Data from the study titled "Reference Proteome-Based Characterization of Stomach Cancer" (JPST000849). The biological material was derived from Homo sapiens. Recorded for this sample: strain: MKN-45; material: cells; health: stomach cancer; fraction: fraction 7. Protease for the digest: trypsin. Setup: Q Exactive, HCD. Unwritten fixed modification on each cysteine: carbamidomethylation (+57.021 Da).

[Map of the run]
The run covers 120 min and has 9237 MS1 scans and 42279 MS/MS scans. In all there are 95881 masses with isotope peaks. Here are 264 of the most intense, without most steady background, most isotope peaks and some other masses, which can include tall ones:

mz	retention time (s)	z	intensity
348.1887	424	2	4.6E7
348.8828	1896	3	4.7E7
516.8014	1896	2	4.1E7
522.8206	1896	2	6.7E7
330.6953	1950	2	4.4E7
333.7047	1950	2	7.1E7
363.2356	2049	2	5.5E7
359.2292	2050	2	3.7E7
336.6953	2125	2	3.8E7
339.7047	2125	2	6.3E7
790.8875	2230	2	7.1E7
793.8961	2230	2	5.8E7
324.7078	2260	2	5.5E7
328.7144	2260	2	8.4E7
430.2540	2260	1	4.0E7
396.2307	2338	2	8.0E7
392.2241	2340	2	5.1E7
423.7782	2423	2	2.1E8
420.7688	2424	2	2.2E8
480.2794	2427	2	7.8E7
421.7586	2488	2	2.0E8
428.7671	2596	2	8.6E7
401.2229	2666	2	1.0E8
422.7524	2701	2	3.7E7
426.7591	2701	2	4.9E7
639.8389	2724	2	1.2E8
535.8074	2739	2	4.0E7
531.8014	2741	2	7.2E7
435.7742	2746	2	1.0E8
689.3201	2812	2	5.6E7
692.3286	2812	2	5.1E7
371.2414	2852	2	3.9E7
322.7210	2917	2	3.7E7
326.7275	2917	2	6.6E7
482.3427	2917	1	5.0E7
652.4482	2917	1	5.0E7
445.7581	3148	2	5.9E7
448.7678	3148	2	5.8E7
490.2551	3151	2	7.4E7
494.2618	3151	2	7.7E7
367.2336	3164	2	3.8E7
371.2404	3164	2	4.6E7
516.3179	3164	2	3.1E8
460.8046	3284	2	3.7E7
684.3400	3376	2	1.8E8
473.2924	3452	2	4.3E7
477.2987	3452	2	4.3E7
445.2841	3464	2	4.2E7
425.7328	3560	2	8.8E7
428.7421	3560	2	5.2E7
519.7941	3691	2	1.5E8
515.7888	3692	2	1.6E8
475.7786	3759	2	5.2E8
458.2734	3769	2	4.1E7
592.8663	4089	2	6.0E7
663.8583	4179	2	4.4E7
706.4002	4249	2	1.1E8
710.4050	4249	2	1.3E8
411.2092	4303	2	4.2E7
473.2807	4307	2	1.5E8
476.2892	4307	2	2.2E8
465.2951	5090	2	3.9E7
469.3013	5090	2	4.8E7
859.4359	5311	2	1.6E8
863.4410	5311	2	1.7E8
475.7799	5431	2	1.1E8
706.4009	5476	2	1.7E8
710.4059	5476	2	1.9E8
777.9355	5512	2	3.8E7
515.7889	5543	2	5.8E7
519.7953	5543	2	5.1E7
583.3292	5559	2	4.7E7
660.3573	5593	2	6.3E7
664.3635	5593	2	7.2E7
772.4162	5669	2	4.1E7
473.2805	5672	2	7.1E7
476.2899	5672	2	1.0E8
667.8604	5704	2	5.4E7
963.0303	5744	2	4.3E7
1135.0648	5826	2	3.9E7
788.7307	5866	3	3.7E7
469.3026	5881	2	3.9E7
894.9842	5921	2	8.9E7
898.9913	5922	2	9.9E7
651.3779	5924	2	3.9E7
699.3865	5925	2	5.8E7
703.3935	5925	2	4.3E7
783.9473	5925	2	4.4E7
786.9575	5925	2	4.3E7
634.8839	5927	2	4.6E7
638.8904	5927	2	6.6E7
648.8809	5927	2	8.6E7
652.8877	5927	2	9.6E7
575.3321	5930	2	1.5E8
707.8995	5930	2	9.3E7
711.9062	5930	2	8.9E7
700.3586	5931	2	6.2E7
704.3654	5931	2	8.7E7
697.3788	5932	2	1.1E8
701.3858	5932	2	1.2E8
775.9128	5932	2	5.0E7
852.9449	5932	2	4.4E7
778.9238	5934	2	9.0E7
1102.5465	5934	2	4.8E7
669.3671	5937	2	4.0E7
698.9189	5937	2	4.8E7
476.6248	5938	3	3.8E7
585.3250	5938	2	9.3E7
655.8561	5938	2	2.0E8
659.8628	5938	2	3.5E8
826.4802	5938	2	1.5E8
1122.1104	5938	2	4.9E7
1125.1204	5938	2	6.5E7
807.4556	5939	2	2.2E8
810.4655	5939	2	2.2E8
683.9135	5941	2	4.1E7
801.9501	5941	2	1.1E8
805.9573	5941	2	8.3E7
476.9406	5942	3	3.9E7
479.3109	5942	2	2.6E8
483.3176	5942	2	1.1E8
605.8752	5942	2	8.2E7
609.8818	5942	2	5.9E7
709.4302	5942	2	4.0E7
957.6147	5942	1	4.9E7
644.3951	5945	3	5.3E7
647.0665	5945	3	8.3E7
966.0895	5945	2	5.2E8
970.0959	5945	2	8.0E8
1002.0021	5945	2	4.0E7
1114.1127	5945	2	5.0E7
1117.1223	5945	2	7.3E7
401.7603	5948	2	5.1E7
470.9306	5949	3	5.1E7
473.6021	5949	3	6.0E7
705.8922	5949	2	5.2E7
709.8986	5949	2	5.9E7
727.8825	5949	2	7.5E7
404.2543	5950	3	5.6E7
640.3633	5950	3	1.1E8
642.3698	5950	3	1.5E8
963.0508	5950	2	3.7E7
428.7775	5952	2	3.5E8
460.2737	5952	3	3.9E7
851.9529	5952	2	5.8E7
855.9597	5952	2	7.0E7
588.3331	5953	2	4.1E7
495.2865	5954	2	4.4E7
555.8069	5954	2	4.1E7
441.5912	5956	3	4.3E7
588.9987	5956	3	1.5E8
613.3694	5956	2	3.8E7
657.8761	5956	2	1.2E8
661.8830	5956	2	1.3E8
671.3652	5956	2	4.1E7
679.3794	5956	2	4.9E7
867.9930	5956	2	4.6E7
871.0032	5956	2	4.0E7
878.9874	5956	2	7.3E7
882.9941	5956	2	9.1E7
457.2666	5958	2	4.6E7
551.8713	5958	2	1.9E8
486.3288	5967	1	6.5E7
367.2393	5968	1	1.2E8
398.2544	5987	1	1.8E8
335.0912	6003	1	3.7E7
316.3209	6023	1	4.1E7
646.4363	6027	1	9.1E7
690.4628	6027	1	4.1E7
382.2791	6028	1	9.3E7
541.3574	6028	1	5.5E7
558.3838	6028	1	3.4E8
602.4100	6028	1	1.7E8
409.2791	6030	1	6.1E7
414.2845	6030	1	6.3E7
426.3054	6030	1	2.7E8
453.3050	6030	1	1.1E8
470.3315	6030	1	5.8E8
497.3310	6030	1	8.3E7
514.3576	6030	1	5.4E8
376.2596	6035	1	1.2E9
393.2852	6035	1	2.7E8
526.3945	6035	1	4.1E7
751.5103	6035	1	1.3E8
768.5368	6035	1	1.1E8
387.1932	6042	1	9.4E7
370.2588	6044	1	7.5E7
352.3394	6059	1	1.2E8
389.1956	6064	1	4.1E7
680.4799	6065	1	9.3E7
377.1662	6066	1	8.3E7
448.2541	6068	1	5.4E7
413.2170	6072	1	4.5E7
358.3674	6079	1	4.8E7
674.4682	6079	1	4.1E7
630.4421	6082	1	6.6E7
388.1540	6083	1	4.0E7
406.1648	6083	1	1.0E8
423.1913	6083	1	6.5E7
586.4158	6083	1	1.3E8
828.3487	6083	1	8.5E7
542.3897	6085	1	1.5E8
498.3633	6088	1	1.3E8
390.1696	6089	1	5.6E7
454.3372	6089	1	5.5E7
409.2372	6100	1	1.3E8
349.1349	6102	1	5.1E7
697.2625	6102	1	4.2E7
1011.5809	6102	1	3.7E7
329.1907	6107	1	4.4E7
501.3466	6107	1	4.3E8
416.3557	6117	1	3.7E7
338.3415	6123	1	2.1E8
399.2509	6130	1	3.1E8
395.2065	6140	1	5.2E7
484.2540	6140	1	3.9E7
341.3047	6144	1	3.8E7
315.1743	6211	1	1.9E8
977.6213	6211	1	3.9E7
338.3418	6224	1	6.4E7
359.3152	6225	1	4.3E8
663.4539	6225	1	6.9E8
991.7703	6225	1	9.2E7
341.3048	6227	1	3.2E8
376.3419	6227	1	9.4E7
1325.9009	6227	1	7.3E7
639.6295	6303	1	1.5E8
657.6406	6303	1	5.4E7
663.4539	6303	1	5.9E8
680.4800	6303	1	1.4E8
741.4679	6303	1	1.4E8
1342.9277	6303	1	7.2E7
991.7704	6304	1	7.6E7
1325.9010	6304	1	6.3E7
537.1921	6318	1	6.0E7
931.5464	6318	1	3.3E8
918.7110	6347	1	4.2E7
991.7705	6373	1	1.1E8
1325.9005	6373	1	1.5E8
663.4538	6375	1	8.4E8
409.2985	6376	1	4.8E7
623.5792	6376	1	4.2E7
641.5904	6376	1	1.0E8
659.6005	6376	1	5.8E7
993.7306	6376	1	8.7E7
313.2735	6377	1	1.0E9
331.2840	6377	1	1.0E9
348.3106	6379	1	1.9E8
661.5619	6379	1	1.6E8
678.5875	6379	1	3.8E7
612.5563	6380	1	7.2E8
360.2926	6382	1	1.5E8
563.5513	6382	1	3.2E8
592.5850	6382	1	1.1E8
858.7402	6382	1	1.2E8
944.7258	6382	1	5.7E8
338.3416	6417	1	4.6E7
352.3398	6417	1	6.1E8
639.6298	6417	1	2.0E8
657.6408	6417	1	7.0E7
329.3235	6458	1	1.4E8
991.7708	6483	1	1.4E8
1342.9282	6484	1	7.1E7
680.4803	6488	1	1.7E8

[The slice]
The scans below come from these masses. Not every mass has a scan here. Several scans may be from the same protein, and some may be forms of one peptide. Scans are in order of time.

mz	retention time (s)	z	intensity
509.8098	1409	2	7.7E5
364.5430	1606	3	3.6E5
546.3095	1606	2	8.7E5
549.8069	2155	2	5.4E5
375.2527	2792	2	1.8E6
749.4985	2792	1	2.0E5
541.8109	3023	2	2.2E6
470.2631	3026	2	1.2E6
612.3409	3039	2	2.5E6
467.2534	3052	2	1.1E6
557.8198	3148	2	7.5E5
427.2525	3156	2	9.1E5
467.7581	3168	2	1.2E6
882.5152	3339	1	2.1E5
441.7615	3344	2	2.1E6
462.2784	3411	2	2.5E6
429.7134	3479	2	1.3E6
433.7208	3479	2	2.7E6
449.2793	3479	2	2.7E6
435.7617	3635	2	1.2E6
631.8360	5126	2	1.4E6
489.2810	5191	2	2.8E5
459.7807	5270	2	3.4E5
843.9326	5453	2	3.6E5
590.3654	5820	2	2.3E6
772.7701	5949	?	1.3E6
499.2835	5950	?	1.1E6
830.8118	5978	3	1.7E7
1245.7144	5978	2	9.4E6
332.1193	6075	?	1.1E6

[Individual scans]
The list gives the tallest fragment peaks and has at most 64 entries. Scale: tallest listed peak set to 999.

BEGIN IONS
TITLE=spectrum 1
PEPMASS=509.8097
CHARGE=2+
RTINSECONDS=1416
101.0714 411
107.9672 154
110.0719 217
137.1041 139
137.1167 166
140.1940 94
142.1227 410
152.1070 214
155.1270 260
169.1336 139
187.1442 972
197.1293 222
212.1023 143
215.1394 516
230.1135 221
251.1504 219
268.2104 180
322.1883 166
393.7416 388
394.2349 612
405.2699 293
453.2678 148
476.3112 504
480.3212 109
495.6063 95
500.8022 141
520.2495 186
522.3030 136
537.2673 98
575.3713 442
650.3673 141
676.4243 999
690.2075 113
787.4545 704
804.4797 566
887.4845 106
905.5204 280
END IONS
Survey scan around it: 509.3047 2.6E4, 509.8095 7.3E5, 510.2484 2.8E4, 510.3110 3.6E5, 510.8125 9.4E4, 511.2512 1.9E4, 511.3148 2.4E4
Possible sequences:
* LTQTVAHLK[Label:13C(6)15N(2)], probability 0.99
Source protein: Ubiquitin-like protein ISG15 (ISG15, P05161)
Fragment ions: 676.4243 (y6); 187.1442 (a2); 787.4545 (y7-NH3); 394.2349 (y7-NH3++); 804.4797 (y7); 215.1394 (b2); 476.3112 (y4); 575.3713 (y5); 101.0714 (imm Q); 393.7416 (y7-H2O++); 405.2699 (y3); 905.5204 (y8); 155.1270 (y1); 197.1293 (b2-H2O); 230.1135 (int TQ); 251.1504 (int HL); 110.0719 (imm H); 268.2104 (y2); 137.1167 (y1-H2O); 322.1883 (int AHL); 453.2678 (y8++); 212.1023 (int TQ-H2O); 500.8022 (precursor-H2O++)

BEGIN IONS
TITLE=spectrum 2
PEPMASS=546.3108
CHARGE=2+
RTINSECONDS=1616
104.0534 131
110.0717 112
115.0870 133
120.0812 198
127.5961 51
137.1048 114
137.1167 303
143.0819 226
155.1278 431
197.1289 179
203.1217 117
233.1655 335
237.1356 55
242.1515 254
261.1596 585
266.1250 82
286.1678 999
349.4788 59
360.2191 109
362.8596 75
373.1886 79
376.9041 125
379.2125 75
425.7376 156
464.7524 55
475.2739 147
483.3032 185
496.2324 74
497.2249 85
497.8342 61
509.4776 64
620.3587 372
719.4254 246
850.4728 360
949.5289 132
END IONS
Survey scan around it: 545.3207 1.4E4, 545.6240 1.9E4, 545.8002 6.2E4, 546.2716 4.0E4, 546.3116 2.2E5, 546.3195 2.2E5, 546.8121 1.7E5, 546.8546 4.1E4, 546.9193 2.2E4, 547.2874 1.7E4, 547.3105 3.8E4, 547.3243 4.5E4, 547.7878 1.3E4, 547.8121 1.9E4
Possible sequences:
* AAVMVHQLSK[Label:13C(6)15N(2)], probability 0.99
Source protein: Catenin beta-1 (CTNNB1, P35222)
Fragment ions: 155.1278 (y1); 620.3587 (y5); 850.4728 (b8); 137.1167 (y1-H2O); 242.1515 (b3); 719.4254 (y6); 143.0819 (b2); 483.3032 (y4); 425.7376 (b8++); 475.2739 (y8++); 115.0870 (a2); 949.5289 (y8); 104.0534 (imm M); 110.0717 (imm H); 360.2191 (y6++); 266.1250 (int HQ); 373.1886 (b4); 379.2125 (int HQL); 496.2324 (int MVHQ); 237.1356 (int VH)

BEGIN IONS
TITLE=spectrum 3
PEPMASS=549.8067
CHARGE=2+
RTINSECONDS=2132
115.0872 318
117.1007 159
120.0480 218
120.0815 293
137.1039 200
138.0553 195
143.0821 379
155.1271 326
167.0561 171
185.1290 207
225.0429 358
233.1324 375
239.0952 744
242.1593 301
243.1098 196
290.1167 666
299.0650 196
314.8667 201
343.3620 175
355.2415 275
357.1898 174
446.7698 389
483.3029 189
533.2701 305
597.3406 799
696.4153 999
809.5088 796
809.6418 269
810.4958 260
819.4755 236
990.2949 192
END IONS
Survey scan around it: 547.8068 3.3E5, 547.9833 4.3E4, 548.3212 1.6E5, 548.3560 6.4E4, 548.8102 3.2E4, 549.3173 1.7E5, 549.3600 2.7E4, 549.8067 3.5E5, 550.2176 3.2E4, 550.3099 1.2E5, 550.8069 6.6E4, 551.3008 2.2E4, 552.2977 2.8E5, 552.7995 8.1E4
Possible sequences:
* AAM[Oxidation]IVNQLSK[Label:13C(6)15N(2)], probability 0.99
Source protein: Junction plakoglobin (JUP, P14923)
Fragment ions: 696.4153 (y6); 597.3406 (y5); 809.5088 (y7); 290.1167 (b3); 143.0821 (b2); 155.1271 (y1); 115.0872 (a2); 242.1593 (y2); 355.2415 (y3); 243.1098 (int NQ); 483.3029 (y4)

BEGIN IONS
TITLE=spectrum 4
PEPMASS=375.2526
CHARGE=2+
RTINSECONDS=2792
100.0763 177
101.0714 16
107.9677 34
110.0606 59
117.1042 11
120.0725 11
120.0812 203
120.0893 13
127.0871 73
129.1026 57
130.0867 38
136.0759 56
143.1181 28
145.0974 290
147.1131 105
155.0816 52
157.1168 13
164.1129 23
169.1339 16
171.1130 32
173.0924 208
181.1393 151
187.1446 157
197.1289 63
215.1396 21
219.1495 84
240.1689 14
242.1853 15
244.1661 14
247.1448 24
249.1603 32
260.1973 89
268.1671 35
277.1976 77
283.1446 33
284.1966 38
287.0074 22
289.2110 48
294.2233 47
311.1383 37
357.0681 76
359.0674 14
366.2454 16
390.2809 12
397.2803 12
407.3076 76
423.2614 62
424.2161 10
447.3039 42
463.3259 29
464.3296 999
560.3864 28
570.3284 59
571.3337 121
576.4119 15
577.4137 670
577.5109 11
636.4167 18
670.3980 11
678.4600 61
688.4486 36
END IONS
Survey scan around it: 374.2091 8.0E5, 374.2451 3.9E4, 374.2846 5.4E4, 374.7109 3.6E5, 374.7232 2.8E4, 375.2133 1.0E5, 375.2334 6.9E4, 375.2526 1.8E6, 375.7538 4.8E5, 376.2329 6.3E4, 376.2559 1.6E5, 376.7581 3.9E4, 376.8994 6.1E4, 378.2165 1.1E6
Possible sequences:
* ATIGLIR[Label:13C(6)], probability 0.99
Source protein: Junction plakoglobin (JUP, P14923)
Fragment ions: 464.3296 (y4); 577.4137 (y5); 145.0974 (a2); 173.0924 (b2); 187.1446 (int TI-CO); 181.1393 (y1); 277.1976 (y2-NH3); 407.3076 (y3); 197.1289 (int TI-H2O); 678.4600 (y6); 155.0816 (b2-H2O); 289.2110 (y5++); 294.2233 (y2); 447.3039 (y4-NH3); 284.1966 (int IGL); 268.1671 (b3-H2O); 171.1130 (int IG); 560.3864 (y5-NH3); 143.1181 (int IG-CO); 164.1129 (y1-NH3); 215.1396 (int TI); 366.2454 (precursor-H2O++); 390.2809 (y3-NH3); 397.2803 (int IGLI)

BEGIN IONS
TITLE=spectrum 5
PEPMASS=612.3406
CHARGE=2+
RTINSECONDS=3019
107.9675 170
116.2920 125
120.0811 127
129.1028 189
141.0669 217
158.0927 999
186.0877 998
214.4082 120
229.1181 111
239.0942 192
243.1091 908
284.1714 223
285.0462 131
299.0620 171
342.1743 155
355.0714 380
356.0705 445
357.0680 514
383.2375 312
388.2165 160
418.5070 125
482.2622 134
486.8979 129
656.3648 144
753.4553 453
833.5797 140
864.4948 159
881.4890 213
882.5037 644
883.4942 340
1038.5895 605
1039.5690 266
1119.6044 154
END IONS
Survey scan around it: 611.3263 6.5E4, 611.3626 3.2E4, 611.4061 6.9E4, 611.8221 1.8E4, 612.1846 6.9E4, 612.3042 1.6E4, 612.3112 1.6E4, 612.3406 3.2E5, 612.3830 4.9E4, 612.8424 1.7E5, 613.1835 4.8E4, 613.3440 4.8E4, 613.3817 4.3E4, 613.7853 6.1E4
Possible sequences:
* NAGVEGSLIVEK[Label:13C(6)15N(2)], probability 0.99
Source protein: 60 kDa heat shock protein, mitochondrial (HSPD1, P10809)
Fragment ions: 158.0927 (a2); 186.0877 (b2); 243.1091 (b3); 882.5037 (y8); 1038.5895 (y10); 753.4553 (y7); 383.2375 (y3); 284.1714 (y2); 864.4948 (y8-H2O); 342.1743 (b4); 229.1181 (int VE)

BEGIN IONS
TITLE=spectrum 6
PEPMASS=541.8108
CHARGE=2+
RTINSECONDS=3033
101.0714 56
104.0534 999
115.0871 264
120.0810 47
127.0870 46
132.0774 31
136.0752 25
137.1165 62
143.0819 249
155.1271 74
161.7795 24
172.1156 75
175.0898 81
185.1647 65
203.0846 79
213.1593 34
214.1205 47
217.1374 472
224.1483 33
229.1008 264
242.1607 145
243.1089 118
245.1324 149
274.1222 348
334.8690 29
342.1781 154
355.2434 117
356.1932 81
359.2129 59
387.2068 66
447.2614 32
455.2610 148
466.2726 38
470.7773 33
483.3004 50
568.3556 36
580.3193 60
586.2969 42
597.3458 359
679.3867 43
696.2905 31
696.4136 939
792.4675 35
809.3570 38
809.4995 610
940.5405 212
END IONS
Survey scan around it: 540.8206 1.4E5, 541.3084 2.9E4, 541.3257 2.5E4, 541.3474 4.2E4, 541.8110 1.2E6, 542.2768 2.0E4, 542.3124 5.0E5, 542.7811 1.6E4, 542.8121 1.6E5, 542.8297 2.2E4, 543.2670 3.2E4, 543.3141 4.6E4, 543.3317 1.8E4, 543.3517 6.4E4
Compared with scan 3, this peptide measures about 15.99 Da lighter. Recurring here: that scan's b2, y1, y2, y3, y4, y5, y6 and y7. Shifted by that mass: that scan's b3 to 274.1222.
Possible sequences:
* AAMIVNQLSK[Label:13C(6)15N(2)], probability 0.99
Source protein: Junction plakoglobin (JUP, P14923)
Fragment ions: 104.0534 (imm M); 696.4136 (y6); 809.4995 (y7); 217.1374 (int MI-CO); 597.3458 (y5); 274.1222 (b3); 115.0871 (a2); 143.0819 (b2); 940.5405 (y8); 342.1781 (int VNQ); 245.1324 (int MI); 455.2610 (int IVNQ); 242.1607 (y2); 243.1089 (int NQ); 355.2434 (y3); 356.1932 (int NQL); 175.0898 (int AM-CO); 203.0846 (int AM); 155.1271 (y1); 387.2068 (b4); 185.1647 (int IV-CO); 137.1165 (y1-H2O); 580.3193 (y5-NH3); 359.2129 (a4); 101.0714 (imm Q); 483.3004 (y4); 214.1205 (int VN); 679.3867 (y6-NH3); 466.2726 (y4-NH3); 792.4675 (y7-NH3); 213.1593 (int IV); 470.7773 (y8++); 224.1483 (y2-H2O)

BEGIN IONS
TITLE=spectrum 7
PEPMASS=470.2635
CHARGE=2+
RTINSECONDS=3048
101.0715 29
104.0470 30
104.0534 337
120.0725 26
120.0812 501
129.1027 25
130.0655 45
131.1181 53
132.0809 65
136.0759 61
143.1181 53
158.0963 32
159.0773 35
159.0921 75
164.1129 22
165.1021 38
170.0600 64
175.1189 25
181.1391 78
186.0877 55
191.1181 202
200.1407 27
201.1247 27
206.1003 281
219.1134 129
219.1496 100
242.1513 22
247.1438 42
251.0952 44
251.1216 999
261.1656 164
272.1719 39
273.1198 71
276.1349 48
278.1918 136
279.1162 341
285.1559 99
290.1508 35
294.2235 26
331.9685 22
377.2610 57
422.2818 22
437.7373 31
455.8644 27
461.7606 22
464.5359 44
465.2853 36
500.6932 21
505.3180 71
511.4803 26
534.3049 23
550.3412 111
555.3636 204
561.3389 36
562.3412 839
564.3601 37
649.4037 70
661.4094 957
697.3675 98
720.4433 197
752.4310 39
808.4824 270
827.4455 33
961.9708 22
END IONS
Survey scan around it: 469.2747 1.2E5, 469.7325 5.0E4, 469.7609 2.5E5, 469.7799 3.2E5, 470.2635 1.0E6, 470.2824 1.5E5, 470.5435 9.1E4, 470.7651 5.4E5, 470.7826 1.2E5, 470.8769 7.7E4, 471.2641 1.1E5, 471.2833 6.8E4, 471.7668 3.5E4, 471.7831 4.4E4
Possible sequences:
* MFVGQVPR[Label:13C(6)], probability 0.99
Source protein: CUGBP Elav-like family member 1 (CELF1, Q92879)
Fragment ions: 251.1216 (a2); 661.4094 (y6); 562.3412 (y5); 120.0812 (imm F); 279.1162 (b2); 104.0534 (imm M); 808.4824 (y7); 261.1656 (y2-NH3); 278.1918 (y2); 219.1496 (int FV-CO); 285.1559 (int VGQ); 181.1391 (y1); 505.3180 (y4); 377.2610 (y3); 186.0877 (int GQ); 247.1438 (int FV); 101.0715 (imm Q); 164.1129 (y1-NH3)

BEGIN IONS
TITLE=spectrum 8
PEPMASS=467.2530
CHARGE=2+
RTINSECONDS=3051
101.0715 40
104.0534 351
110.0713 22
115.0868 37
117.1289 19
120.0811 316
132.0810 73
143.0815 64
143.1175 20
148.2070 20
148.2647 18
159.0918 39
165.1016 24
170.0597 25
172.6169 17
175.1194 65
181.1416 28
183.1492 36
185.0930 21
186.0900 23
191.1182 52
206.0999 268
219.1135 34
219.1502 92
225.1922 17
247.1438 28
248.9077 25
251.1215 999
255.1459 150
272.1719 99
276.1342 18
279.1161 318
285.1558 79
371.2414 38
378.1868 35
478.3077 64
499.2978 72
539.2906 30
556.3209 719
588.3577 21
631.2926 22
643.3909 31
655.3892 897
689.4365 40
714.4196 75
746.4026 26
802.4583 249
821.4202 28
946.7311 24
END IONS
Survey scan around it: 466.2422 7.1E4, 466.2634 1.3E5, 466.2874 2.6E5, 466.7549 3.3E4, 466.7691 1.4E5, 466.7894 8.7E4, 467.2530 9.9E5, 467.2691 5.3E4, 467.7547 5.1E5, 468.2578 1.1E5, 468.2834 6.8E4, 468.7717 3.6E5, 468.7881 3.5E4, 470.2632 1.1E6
Relative to scan 7, the neutral mass is about 6.02 Da lighter. Shared peaks include that scan's b2. Shifted by that mass: scan 7's y1 to 175.1194, y2 to 272.1719, y3 to 371.2414, y4 to 499.2978, y5 to 556.3209.
Possible sequences:
* MFVGQVPR, probability 0.99
Source protein: CUGBP Elav-like family member 1 (CELF1, Q92879)
Fragment ions: 251.1215 (a2); 655.3892 (y6); 556.3209 (y5); 104.0534 (imm M); 279.1161 (b2); 120.0811 (imm F); 802.4583 (y7); 255.1459 (y2-NH3); 272.1719 (y2); 219.1502 (int FV-CO); 285.1558 (int VGQ); 499.2978 (y4); 175.1194 (y1); 101.0715 (imm Q); 371.2414 (y3); 378.1868 (b3); 539.2906 (y5-NH3); 247.1438 (int FV)

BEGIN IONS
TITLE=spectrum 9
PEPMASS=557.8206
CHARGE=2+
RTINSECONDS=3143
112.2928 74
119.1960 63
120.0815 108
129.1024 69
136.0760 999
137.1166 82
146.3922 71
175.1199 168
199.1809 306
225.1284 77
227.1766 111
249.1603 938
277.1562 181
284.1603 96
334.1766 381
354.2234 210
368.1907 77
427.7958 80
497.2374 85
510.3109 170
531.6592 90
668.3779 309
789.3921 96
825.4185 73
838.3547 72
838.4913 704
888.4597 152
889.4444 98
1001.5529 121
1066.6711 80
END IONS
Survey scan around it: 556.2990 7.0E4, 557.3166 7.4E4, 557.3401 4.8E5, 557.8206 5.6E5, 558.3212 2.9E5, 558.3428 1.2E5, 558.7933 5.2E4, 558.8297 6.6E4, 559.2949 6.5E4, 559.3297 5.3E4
Possible sequences:
* LYGLGTGVAQK[Label:13C(6)15N(2)], probability 0.99
Source protein: CCR4-NOT transcription complex subunit 8 (CNOT8, Q9UFF9)
Fragment ions: 136.0760 (imm Y); 249.1603 (a2); 838.4913 (y9); 334.1766 (b3); 668.3779 (y7); 354.2234 (y3); 277.1562 (b2); 510.3109 (y5); 1001.5529 (y10); 137.1166 (y1-H2O)

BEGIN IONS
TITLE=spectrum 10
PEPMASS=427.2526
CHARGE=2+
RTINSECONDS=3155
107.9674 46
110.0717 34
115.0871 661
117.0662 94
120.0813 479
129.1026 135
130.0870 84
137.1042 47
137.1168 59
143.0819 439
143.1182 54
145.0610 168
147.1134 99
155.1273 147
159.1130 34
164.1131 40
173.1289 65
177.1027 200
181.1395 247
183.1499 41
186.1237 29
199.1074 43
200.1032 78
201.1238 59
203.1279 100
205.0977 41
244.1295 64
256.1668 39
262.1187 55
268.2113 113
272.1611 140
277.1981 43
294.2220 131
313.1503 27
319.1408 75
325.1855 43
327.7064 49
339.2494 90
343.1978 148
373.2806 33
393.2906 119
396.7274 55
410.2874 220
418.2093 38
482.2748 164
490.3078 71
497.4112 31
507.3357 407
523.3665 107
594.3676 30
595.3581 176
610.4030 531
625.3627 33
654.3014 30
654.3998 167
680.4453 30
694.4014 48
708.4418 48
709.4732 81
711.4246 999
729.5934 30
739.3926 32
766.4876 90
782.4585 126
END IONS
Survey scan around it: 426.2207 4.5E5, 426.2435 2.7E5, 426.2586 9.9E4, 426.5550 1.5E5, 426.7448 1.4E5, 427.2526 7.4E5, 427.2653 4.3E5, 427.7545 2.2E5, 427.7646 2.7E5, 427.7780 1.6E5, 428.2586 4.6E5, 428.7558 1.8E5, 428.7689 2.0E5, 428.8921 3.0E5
Possible sequences:
* AAGFNVLR[Label:13C(6)], probability 0.99
Source protein: Heat shock 70 kDa protein 14 (HSPA14, Q0VDF9)
Fragment ions: 711.4246 (y6); 115.0871 (a2); 120.0813 (imm F); 143.0819 (b2); 507.3357 (y4); 181.1395 (y1); 177.1027 (int GF-CO); 654.3998 (y5); 294.2220 (y2); 782.4585 (y7); 393.2906 (y3); 200.1032 (b3); 319.1408 (int GFN); 490.3078 (y4-NH3); 262.1187 (int FN); 327.7064 (y5++); 694.4014 (y6-NH3); 277.1981 (y2-NH3); 205.0977 (int GF); 164.1131 (y1-NH3); 418.2093 (int GFNV)

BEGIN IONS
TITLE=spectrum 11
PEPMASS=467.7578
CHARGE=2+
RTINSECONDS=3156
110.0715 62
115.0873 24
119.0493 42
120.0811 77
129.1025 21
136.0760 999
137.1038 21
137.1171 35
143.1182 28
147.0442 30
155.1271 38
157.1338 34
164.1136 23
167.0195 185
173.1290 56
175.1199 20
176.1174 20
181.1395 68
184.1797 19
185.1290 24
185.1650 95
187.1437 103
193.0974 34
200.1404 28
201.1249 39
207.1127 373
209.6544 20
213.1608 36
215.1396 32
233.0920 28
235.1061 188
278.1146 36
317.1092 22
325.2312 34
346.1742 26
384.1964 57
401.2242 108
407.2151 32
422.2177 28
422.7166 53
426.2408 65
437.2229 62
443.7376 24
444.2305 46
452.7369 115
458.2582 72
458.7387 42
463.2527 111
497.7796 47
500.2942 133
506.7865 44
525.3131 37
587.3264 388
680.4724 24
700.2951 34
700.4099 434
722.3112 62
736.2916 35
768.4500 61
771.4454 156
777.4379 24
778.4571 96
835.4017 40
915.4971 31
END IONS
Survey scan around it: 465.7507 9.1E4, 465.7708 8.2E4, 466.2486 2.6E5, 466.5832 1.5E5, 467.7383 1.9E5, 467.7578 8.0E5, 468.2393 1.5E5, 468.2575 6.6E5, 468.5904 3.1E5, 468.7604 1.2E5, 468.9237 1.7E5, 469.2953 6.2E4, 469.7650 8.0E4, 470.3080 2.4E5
Possible sequences:
* YALSVGYR[Label:13C(6)], probability 0.99
Source protein: Aldo-keto reductase family 1 member A1 (AKR1A1, P14550)
Fragment ions: 136.0760 (imm Y); 700.4099 (y6); 587.3264 (y5); 207.1127 (a2); 235.1061 (b2); 771.4454 (y7); 500.2942 (y4); 401.2242 (y3); 181.1395 (y1); 384.1964 (y3-NH3); 173.1290 (int LS-CO); 201.1249 (int LS); 157.1338 (int AL-CO); 185.1290 (int AL); 164.1136 (y1-NH3)

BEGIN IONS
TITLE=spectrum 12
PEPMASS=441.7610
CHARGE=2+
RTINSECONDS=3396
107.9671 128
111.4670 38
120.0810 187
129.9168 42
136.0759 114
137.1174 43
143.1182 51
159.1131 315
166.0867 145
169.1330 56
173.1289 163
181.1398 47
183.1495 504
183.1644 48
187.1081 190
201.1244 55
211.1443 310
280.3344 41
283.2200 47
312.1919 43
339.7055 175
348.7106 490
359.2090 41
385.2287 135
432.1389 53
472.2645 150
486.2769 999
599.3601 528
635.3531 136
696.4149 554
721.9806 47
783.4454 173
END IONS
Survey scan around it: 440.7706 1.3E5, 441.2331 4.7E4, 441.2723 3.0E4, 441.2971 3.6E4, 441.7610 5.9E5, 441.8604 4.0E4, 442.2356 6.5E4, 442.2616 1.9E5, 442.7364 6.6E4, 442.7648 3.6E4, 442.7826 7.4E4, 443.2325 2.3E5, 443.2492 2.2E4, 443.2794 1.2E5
Possible sequences:
* VSPLTFGR[Label:13C(6)], probability 0.99
Source protein: Caveolae-associated protein 2 (CAVIN2, O95810)
Fragment ions: 486.2769 (y4); 696.4149 (y6); 599.3601 (y5); 183.1495 (int PL-CO); 348.7106 (y6++); 159.1131 (a2); 211.1443 (int PL); 187.1081 (b2); 120.0810 (imm F); 339.7055 (y6-H2O++); 783.4454 (y7); 385.2287 (y3); 181.1398 (y1); 312.1919 (int PLT)

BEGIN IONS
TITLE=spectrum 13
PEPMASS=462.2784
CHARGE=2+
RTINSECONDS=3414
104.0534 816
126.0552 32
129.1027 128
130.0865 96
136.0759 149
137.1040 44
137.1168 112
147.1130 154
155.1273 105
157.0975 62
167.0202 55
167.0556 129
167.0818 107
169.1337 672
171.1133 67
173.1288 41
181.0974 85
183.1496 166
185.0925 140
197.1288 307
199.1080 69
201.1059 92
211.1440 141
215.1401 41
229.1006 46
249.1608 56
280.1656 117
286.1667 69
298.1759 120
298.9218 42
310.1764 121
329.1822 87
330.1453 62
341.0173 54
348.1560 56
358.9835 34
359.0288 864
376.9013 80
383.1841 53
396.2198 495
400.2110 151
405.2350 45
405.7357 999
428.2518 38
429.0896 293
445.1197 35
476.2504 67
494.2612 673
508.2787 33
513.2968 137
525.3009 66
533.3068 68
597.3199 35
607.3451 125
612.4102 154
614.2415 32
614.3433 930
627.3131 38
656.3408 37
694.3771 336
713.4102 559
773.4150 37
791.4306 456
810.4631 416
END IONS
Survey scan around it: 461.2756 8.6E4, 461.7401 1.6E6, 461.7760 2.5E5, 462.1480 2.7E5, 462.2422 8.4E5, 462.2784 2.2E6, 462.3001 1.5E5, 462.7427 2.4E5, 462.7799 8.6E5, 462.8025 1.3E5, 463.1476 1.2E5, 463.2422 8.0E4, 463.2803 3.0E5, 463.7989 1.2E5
Possible sequences:
* IPVTLNMK[Label:13C(6)15N(2)], probability 0.99
Source protein: Acyl-protein thioesterase 2 (LYPLA2, O95372)
Fragment ions: 405.7357 (y7++); 614.3433 (y5); 104.0534 (imm M); 713.4102 (y6); 810.4631 (y7); 183.1496 (a2); 400.2110 (y3); 211.1440 (b2); 513.2968 (y4); 298.1759 (int PVT); 280.1656 (int PVT-H2O); 137.1168 (y1-H2O); 155.1273 (y1); 329.1822 (int TLN); 286.1667 (y2); 525.3009 (int PVTLN); 383.1841 (y3-NH3); 428.2518 (int VTLN); 656.3408 (int PVTLNM); 597.3199 (y5-NH3)

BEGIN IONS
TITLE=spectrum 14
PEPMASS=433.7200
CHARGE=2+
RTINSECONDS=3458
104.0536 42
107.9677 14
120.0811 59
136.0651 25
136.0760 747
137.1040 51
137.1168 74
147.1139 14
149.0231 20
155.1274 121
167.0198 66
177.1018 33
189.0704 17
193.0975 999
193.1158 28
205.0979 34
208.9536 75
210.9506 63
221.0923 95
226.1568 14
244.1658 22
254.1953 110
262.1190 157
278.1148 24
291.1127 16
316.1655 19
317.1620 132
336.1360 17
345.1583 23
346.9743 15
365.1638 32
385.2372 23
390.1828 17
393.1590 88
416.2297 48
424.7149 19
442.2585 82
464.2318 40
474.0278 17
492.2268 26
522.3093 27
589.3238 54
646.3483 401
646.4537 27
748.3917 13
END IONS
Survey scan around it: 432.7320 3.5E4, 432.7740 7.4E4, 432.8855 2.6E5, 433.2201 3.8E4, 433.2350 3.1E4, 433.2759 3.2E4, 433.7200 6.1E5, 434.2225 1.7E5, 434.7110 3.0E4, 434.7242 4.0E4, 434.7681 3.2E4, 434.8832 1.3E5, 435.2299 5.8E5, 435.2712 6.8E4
Possible sequences:
* GYGFGMVK[Label:13C(6)15N(2)], probability 0.99
Source protein: Non-selective voltage-gated ion channel VDAC3 (VDAC3, Q9Y277)
Fragment ions: 193.0975 (a2); 136.0760 (imm Y); 646.3483 (y6); 262.1190 (int GFG); 155.1274 (y1); 254.1953 (y2); 221.0923 (b2); 393.1590 (int GFGM); 442.2585 (y4); 137.1168 (y1-H2O); 120.0811 (imm F); 589.3238 (y5); 104.0536 (imm M); 205.0979 (int GF); 177.1018 (int GF-CO); 278.1148 (b3); 385.2372 (y3); 424.7149 (precursor-H2O++); 189.0704 (int GM); 336.1360 (int FGM)

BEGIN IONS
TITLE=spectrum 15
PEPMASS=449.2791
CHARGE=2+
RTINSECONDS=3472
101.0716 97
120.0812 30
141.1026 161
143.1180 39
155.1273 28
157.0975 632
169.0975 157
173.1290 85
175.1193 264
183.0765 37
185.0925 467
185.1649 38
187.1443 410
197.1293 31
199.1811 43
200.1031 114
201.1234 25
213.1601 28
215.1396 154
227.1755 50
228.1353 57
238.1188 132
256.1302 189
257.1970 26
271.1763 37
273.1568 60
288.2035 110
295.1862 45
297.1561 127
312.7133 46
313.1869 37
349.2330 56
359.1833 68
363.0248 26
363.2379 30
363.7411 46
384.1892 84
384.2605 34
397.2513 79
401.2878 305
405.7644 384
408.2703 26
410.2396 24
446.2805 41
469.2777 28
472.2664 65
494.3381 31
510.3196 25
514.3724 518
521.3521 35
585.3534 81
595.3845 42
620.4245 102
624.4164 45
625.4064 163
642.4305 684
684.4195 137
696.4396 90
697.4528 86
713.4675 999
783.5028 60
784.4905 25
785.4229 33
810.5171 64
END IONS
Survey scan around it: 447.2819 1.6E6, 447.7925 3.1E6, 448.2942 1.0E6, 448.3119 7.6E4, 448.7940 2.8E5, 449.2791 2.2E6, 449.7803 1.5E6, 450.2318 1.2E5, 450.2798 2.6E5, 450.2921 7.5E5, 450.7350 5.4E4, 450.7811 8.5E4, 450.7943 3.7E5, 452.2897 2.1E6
Possible sequences:
* SPAQILLR, probability 0.95
Source protein: Aldo-keto reductase family 1 member A1 (AKR1A1, P14550) (or a close relative)
Fragment ions: 713.4675 (y6); 642.4305 (y5); 157.0975 (a2); 514.3724 (y4); 185.0925 (b2); 405.7644 (y7++); 401.2878 (y3); 175.1193 (y1); 256.1302 (b3); 625.4064 (y5-NH3); 141.1026 (int PA-CO); 169.0975 (int PA); 238.1188 (b3-H2O); 297.1561 (int PAQ); 200.1031 (int AQ); 288.2035 (y2); 101.0716 (imm Q); 696.4396 (y6-NH3); 384.1892 (b4); 397.2513 (y7-NH3++); 810.5171 (y7); 228.1353 (a3); 227.1755 (int IL); 199.1811 (int IL-CO); 313.1869 (int AQI); 271.1763 (y2-NH3); 384.2605 (y3-NH3); 410.2396 (int PAQI)

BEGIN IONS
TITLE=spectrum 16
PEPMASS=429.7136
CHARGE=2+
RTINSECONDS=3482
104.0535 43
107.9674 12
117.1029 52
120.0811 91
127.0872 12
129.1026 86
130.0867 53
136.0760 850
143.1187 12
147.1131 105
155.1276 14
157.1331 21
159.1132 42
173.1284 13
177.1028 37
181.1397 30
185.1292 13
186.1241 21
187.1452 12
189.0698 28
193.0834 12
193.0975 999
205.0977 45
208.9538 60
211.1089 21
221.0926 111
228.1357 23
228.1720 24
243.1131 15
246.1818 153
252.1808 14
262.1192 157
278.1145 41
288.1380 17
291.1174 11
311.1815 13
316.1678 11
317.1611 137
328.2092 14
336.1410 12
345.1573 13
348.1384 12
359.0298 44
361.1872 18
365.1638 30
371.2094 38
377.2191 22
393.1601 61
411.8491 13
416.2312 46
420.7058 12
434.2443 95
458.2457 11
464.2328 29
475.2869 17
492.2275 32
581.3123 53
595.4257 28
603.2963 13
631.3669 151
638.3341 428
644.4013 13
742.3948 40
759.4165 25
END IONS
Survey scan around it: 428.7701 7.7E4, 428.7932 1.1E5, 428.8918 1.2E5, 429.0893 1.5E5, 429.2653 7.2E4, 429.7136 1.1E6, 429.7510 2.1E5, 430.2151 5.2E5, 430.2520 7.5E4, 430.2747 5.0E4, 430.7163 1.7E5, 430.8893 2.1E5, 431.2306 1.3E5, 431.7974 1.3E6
Relative to scan 14, the neutral mass is about 8.01 Da lighter. The peaks in common include scan 14's b2 and b3. Moved by the same mass: that scan's y1 to 147.1131, y2 to 246.1818, y3 to 377.2191, y4 to 434.2443, y5 to 581.3123.
Possible sequences:
* GYGFGMVK, probability 0.99
Source protein: Non-selective voltage-gated ion channel VDAC3 (VDAC3, Q9Y277)
Fragment ions: 193.0975 (a2); 136.0760 (imm Y); 638.3341 (y6); 262.1192 (int GFG); 246.1818 (y2); 221.0926 (b2); 147.1131 (y1); 434.2443 (y4); 120.0811 (imm F); 129.1026 (y1-H2O); 393.1601 (int GFGM); 581.3123 (y5); 130.0867 (y1-NH3); 416.2312 (y4-H2O); 205.0977 (int GF); 104.0535 (imm M); 278.1145 (b3); 177.1028 (int GF-CO); 189.0698 (int GM); 228.1720 (y2-H2O); 377.2191 (y3); 288.1380 (int GMV); 336.1410 (int FGM); 420.7058 (precursor-H2O++)

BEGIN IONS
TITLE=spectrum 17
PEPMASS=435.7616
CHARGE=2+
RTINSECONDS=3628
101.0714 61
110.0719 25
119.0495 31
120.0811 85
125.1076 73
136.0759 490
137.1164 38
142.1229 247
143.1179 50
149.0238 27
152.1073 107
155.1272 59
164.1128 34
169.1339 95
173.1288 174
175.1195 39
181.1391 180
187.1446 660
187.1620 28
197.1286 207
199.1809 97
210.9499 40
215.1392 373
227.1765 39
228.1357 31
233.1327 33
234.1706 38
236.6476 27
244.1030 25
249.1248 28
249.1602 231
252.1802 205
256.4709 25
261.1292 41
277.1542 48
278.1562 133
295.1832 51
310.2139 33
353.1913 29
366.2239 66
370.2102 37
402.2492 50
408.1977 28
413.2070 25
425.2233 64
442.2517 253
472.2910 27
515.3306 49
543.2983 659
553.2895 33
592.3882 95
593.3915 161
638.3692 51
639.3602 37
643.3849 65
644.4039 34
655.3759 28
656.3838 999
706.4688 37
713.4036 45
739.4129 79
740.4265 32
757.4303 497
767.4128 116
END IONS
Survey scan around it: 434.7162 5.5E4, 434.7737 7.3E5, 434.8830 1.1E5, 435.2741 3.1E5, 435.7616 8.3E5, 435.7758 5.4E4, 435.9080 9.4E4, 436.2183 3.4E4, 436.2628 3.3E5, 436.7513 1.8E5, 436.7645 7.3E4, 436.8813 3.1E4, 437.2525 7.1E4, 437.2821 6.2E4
Possible sequences:
* LTLTFNR[Label:13C(6)], probability 0.99
Source protein: ATP synthase F(1) complex subunit gamma, mitochondrial (ATP5F1C, P36542)
Fragment ions: 656.3838 (y5); 187.1446 (a2); 543.2983 (y4); 757.4303 (y6); 215.1392 (b2); 442.2517 (y3); 197.1286 (b2-H2O); 181.1391 (y1); 278.1562 (y2-NH3); 120.0811 (imm F); 739.4129 (y6-H2O); 425.2233 (y3-NH3); 295.1832 (y2); 638.3692 (y5-H2O); 370.2102 (y6-H2O++); 639.3602 (y5-NH3); 164.1128 (y1-NH3); 310.2139 (b3-H2O); 249.1248 (int TF)

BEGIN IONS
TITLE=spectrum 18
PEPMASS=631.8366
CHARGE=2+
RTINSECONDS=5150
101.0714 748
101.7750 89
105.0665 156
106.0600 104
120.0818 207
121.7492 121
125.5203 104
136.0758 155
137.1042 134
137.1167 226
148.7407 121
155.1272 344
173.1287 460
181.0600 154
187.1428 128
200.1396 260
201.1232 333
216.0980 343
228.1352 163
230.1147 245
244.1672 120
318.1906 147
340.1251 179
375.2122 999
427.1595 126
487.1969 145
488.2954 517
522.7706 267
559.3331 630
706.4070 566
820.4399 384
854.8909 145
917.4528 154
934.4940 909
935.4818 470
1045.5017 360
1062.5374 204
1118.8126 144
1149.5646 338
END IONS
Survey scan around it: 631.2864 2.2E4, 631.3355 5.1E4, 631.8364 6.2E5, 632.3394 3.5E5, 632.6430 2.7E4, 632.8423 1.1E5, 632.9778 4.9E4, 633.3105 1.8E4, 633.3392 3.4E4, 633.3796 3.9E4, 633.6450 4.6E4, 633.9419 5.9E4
Possible sequences:
* LSQNNFALGYK[Label:13C(6)15N(2)], probability 0.99
Source protein: Non-selective voltage-gated ion channel VDAC3 (VDAC3, Q9Y277)
Fragment ions: 375.2122 (y3); 934.4940 (y8); 101.0714 (imm Q); 559.3331 (y5); 706.4070 (y6); 488.2954 (y4); 173.1287 (a2); 820.4399 (y7); 155.1272 (y1); 216.0980 (int SQ); 201.1232 (b2); 137.1167 (y1-H2O); 120.0818 (imm F); 1062.5374 (y9); 136.0758 (imm Y); 917.4528 (y8-NH3); 318.1906 (y2)

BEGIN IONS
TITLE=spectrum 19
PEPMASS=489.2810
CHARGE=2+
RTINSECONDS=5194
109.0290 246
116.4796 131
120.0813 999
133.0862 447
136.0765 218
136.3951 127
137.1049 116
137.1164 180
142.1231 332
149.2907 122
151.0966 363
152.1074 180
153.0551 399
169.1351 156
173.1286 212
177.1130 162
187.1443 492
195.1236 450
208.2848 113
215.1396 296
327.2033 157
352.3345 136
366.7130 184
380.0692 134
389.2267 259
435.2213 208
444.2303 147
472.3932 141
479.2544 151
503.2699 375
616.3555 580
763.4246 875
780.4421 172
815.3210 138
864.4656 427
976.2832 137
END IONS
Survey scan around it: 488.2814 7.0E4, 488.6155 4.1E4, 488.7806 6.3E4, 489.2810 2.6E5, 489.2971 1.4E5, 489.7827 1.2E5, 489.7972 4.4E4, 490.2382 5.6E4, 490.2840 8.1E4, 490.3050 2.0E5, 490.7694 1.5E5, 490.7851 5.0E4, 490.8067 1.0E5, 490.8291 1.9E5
Possible sequences:
* LTFLNSFK[Label:13C(6)15N(2)], probability 0.99
Source protein: V-type proton ATPase 116 kDa subunit a 1 (ATP6V0A1, Q93050) (or a close relative)
Fragment ions: 120.0813 (imm F); 763.4246 (y6); 616.3555 (y5); 187.1443 (a2); 864.4656 (y7); 503.2699 (y4); 215.1396 (b2); 389.2267 (y3); 137.1164 (y1-H2O)

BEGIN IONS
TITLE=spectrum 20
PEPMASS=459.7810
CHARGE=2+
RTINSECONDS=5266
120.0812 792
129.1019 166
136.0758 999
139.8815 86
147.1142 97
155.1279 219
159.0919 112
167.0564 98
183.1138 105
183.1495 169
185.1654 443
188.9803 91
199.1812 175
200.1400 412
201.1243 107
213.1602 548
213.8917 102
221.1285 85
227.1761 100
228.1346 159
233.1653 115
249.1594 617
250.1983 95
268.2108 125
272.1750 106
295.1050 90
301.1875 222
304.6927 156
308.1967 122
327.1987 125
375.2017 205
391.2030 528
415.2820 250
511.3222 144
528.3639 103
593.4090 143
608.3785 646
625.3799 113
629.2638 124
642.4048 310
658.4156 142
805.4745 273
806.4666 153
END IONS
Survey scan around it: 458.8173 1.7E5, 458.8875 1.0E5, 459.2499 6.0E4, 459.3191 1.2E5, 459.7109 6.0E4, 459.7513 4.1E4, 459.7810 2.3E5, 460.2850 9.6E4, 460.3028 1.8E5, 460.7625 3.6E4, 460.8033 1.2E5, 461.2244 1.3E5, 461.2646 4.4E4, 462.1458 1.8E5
Possible sequences:
* LYNLFLK[Label:13C(6)15N(2)], probability 0.99
Source protein: Succinate--CoA ligase [GDP-forming] subunit beta, mitochondrial (SUCLG2, Q96I99)
Fragment ions: 136.0758 (imm Y); 120.0812 (imm F); 249.1594 (a2); 391.2030 (b3); 200.1400 (int NL-CO); 642.4048 (y5); 805.4745 (y6); 415.2820 (y3); 155.1279 (y1); 375.2017 (int NLF); 228.1346 (int NL); 268.2108 (y2); 625.3799 (y5-NH3); 528.3639 (y4)

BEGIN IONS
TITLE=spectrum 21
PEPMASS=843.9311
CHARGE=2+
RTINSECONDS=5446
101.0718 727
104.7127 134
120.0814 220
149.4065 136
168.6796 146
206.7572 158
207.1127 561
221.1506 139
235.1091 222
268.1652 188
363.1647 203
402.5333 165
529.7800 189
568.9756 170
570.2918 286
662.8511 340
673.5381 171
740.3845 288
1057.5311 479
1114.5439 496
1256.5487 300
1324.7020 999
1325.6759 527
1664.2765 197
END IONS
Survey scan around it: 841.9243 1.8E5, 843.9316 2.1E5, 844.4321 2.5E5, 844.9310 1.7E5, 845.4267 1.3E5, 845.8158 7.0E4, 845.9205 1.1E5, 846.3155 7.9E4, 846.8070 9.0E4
Possible sequences:
* SFQPLGPGYGISQSSR[Label:13C(6)], probability 0.90
Source protein: a variant or close relative of CLIP-associating protein 2 (CLASP2, O75122)
Fragment ions: 1324.7020 (y13); 101.0718 (imm Q); 207.1127 (a2); 1114.5439 (y11); 1057.5311 (y10); 662.8511 (y13++); 740.3845 (y7); 570.2918 (y5); 235.1091 (b2); 120.0814 (imm F); 363.1647 (b3); 268.1652 (int PLG)

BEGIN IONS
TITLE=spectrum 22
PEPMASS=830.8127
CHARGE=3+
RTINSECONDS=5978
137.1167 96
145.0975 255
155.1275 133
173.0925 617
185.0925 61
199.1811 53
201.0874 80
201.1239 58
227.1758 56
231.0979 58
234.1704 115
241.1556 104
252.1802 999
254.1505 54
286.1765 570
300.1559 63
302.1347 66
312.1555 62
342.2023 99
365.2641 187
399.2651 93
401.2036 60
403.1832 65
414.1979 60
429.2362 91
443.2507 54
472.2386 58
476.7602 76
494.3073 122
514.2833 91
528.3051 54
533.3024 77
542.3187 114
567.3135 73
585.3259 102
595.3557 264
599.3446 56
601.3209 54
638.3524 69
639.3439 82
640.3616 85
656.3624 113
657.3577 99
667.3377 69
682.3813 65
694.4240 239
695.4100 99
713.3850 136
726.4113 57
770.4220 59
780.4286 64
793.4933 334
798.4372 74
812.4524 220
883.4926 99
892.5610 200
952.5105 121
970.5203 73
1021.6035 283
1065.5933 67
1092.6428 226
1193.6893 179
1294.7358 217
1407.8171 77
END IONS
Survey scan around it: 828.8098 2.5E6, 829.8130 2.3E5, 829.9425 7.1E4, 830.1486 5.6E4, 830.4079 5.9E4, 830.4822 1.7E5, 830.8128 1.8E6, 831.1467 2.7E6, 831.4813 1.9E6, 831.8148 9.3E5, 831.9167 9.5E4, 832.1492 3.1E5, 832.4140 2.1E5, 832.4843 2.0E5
Possible sequences:
* TALLDAAGVASLLTTAEVVVTEIPK[Label:13C(6)15N(2)], probability 0.99
Source protein: 60 kDa heat shock protein, mitochondrial (HSPD1, P10809)
Fragment ions: 252.1802 (y2); 173.0925 (b2); 286.1765 (b3); 793.4933 (y7); 1021.6035 (y9); 595.3557 (y5); 145.0975 (a2); 694.4240 (y6); 1092.6428 (y10); 812.4524 (b9); 1294.7358 (y12); 892.5610 (y8); 365.2641 (y3); 1193.6893 (y11); 713.3850 (b8); 155.1275 (y1); 494.3073 (y4); 952.5105 (b11-H2O); 234.1704 (y2-H2O); 656.3624 (b7); 585.3259 (b6); 342.2023 (int LLD); 695.4100 (y13-H2O++); 883.4926 (b10); 137.1167 (y1-H2O); 399.2651 (b4); 514.2833 (b5); 429.2362 (int VVTE); 201.0874 (int AE); 1407.8171 (y13); 567.3135 (b6-H2O); 970.5203 (b11); 638.3524 (b7-H2O); 1065.5933 (b12-H2O); 302.1347 (int TAE); 403.1832 (int TTAE); 300.1559 (int LDA); 401.2036 (int TAEV); 201.1239 (int SL); 231.0979 (int TE); 227.1758 (int LL); 443.2507 (int VTEI); 199.1811 (int LL-CO)

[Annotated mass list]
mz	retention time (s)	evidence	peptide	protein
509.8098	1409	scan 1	LTQTVAHLK[Label:13C(6)15N(2)]	ISG15
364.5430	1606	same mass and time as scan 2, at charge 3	AAVMVHQLSK[Label:13C(6)15N(2)]	CTNNB1
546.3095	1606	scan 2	AAVMVHQLSK[Label:13C(6)15N(2)]	CTNNB1
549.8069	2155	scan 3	AAM[Oxidation]IVNQLSK[Label:13C(6)15N(2)]	JUP
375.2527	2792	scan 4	ATIGLIR[Label:13C(6)]	JUP
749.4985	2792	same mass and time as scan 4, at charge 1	ATIGLIR[Label:13C(6)]	JUP
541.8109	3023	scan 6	AAMIVNQLSK[Label:13C(6)15N(2)]	JUP
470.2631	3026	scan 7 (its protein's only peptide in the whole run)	MFVGQVPR[Label:13C(6)]	CELF1 (rests on one peptide)
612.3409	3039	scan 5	NAGVEGSLIVEK[Label:13C(6)15N(2)]	HSPD1
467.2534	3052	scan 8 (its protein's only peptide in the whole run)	MFVGQVPR	CELF1 (rests on one peptide)
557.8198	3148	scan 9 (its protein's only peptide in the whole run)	LYGLGTGVAQK[Label:13C(6)15N(2)]	CNOT8 (rests on one peptide)
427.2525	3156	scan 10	AAGFNVLR[Label:13C(6)]	HSPA14
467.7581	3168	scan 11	YALSVGYR[Label:13C(6)]	AKR1A1
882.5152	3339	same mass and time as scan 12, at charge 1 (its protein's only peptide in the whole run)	VSPLTFGR[Label:13C(6)]	CAVIN2 (rests on one peptide)
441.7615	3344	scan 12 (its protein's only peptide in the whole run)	VSPLTFGR[Label:13C(6)]	CAVIN2 (rests on one peptide)
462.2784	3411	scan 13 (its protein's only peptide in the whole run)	IPVTLNMK[Label:13C(6)15N(2)]	LYPLA2 (rests on one peptide)
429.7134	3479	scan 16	GYGFGMVK	VDAC3
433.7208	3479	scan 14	GYGFGMVK[Label:13C(6)15N(2)]	VDAC3
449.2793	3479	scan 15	SPAQILLR	AKR1A1 (or a close relative)
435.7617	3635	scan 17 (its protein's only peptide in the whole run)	LTLTFNR[Label:13C(6)]	ATP5F1C (rests on one peptide)
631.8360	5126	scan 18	LSQNNFALGYK[Label:13C(6)15N(2)]	VDAC3
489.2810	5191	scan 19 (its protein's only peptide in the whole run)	LTFLNSFK[Label:13C(6)15N(2)]	ATP6V0A1 (or a close relative) (rests on one peptide)
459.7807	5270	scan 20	LYNLFLK[Label:13C(6)15N(2)]	SUCLG2
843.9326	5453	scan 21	SFQPLGPGYGISQSSR[Label:13C(6)]	a variant or close relative of CLASP2
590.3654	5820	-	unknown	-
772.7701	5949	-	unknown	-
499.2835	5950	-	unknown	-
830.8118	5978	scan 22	TALLDAAGVASLLTTAEVVVTEIPK[Label:13C(6)15N(2)]	HSPD1
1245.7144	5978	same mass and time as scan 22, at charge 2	TALLDAAGVASLLTTAEVVVTEIPK[Label:13C(6)15N(2)]	HSPD1
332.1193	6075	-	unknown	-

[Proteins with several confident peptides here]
- Scans 3, 4 and 6: 2 peptides of Junction plakoglobin (JUP, P14923). These scans cover residues 162-171 and 500-506 of its 745 residues.
- Scans 5 and 22: 2 peptides of 60 kDa heat shock protein, mitochondrial (HSPD1, P10809). These scans cover residues 482-493 and 527-551 of its 573 residues.
- Scans 11 and 15: 2 peptides of Aldo-keto reductase family 1 member A1 (AKR1A1, P14550). These scans cover residues 35-42 and 244-251 of its 325 residues. 1 of the peptides could also come from a close relative.
- Scans 14, 16 and 18: 2 peptides of Non-selective voltage-gated ion channel VDAC3 (VDAC3, Q9Y277). These scans cover residues 21-28 and 164-174 of its 283 residues.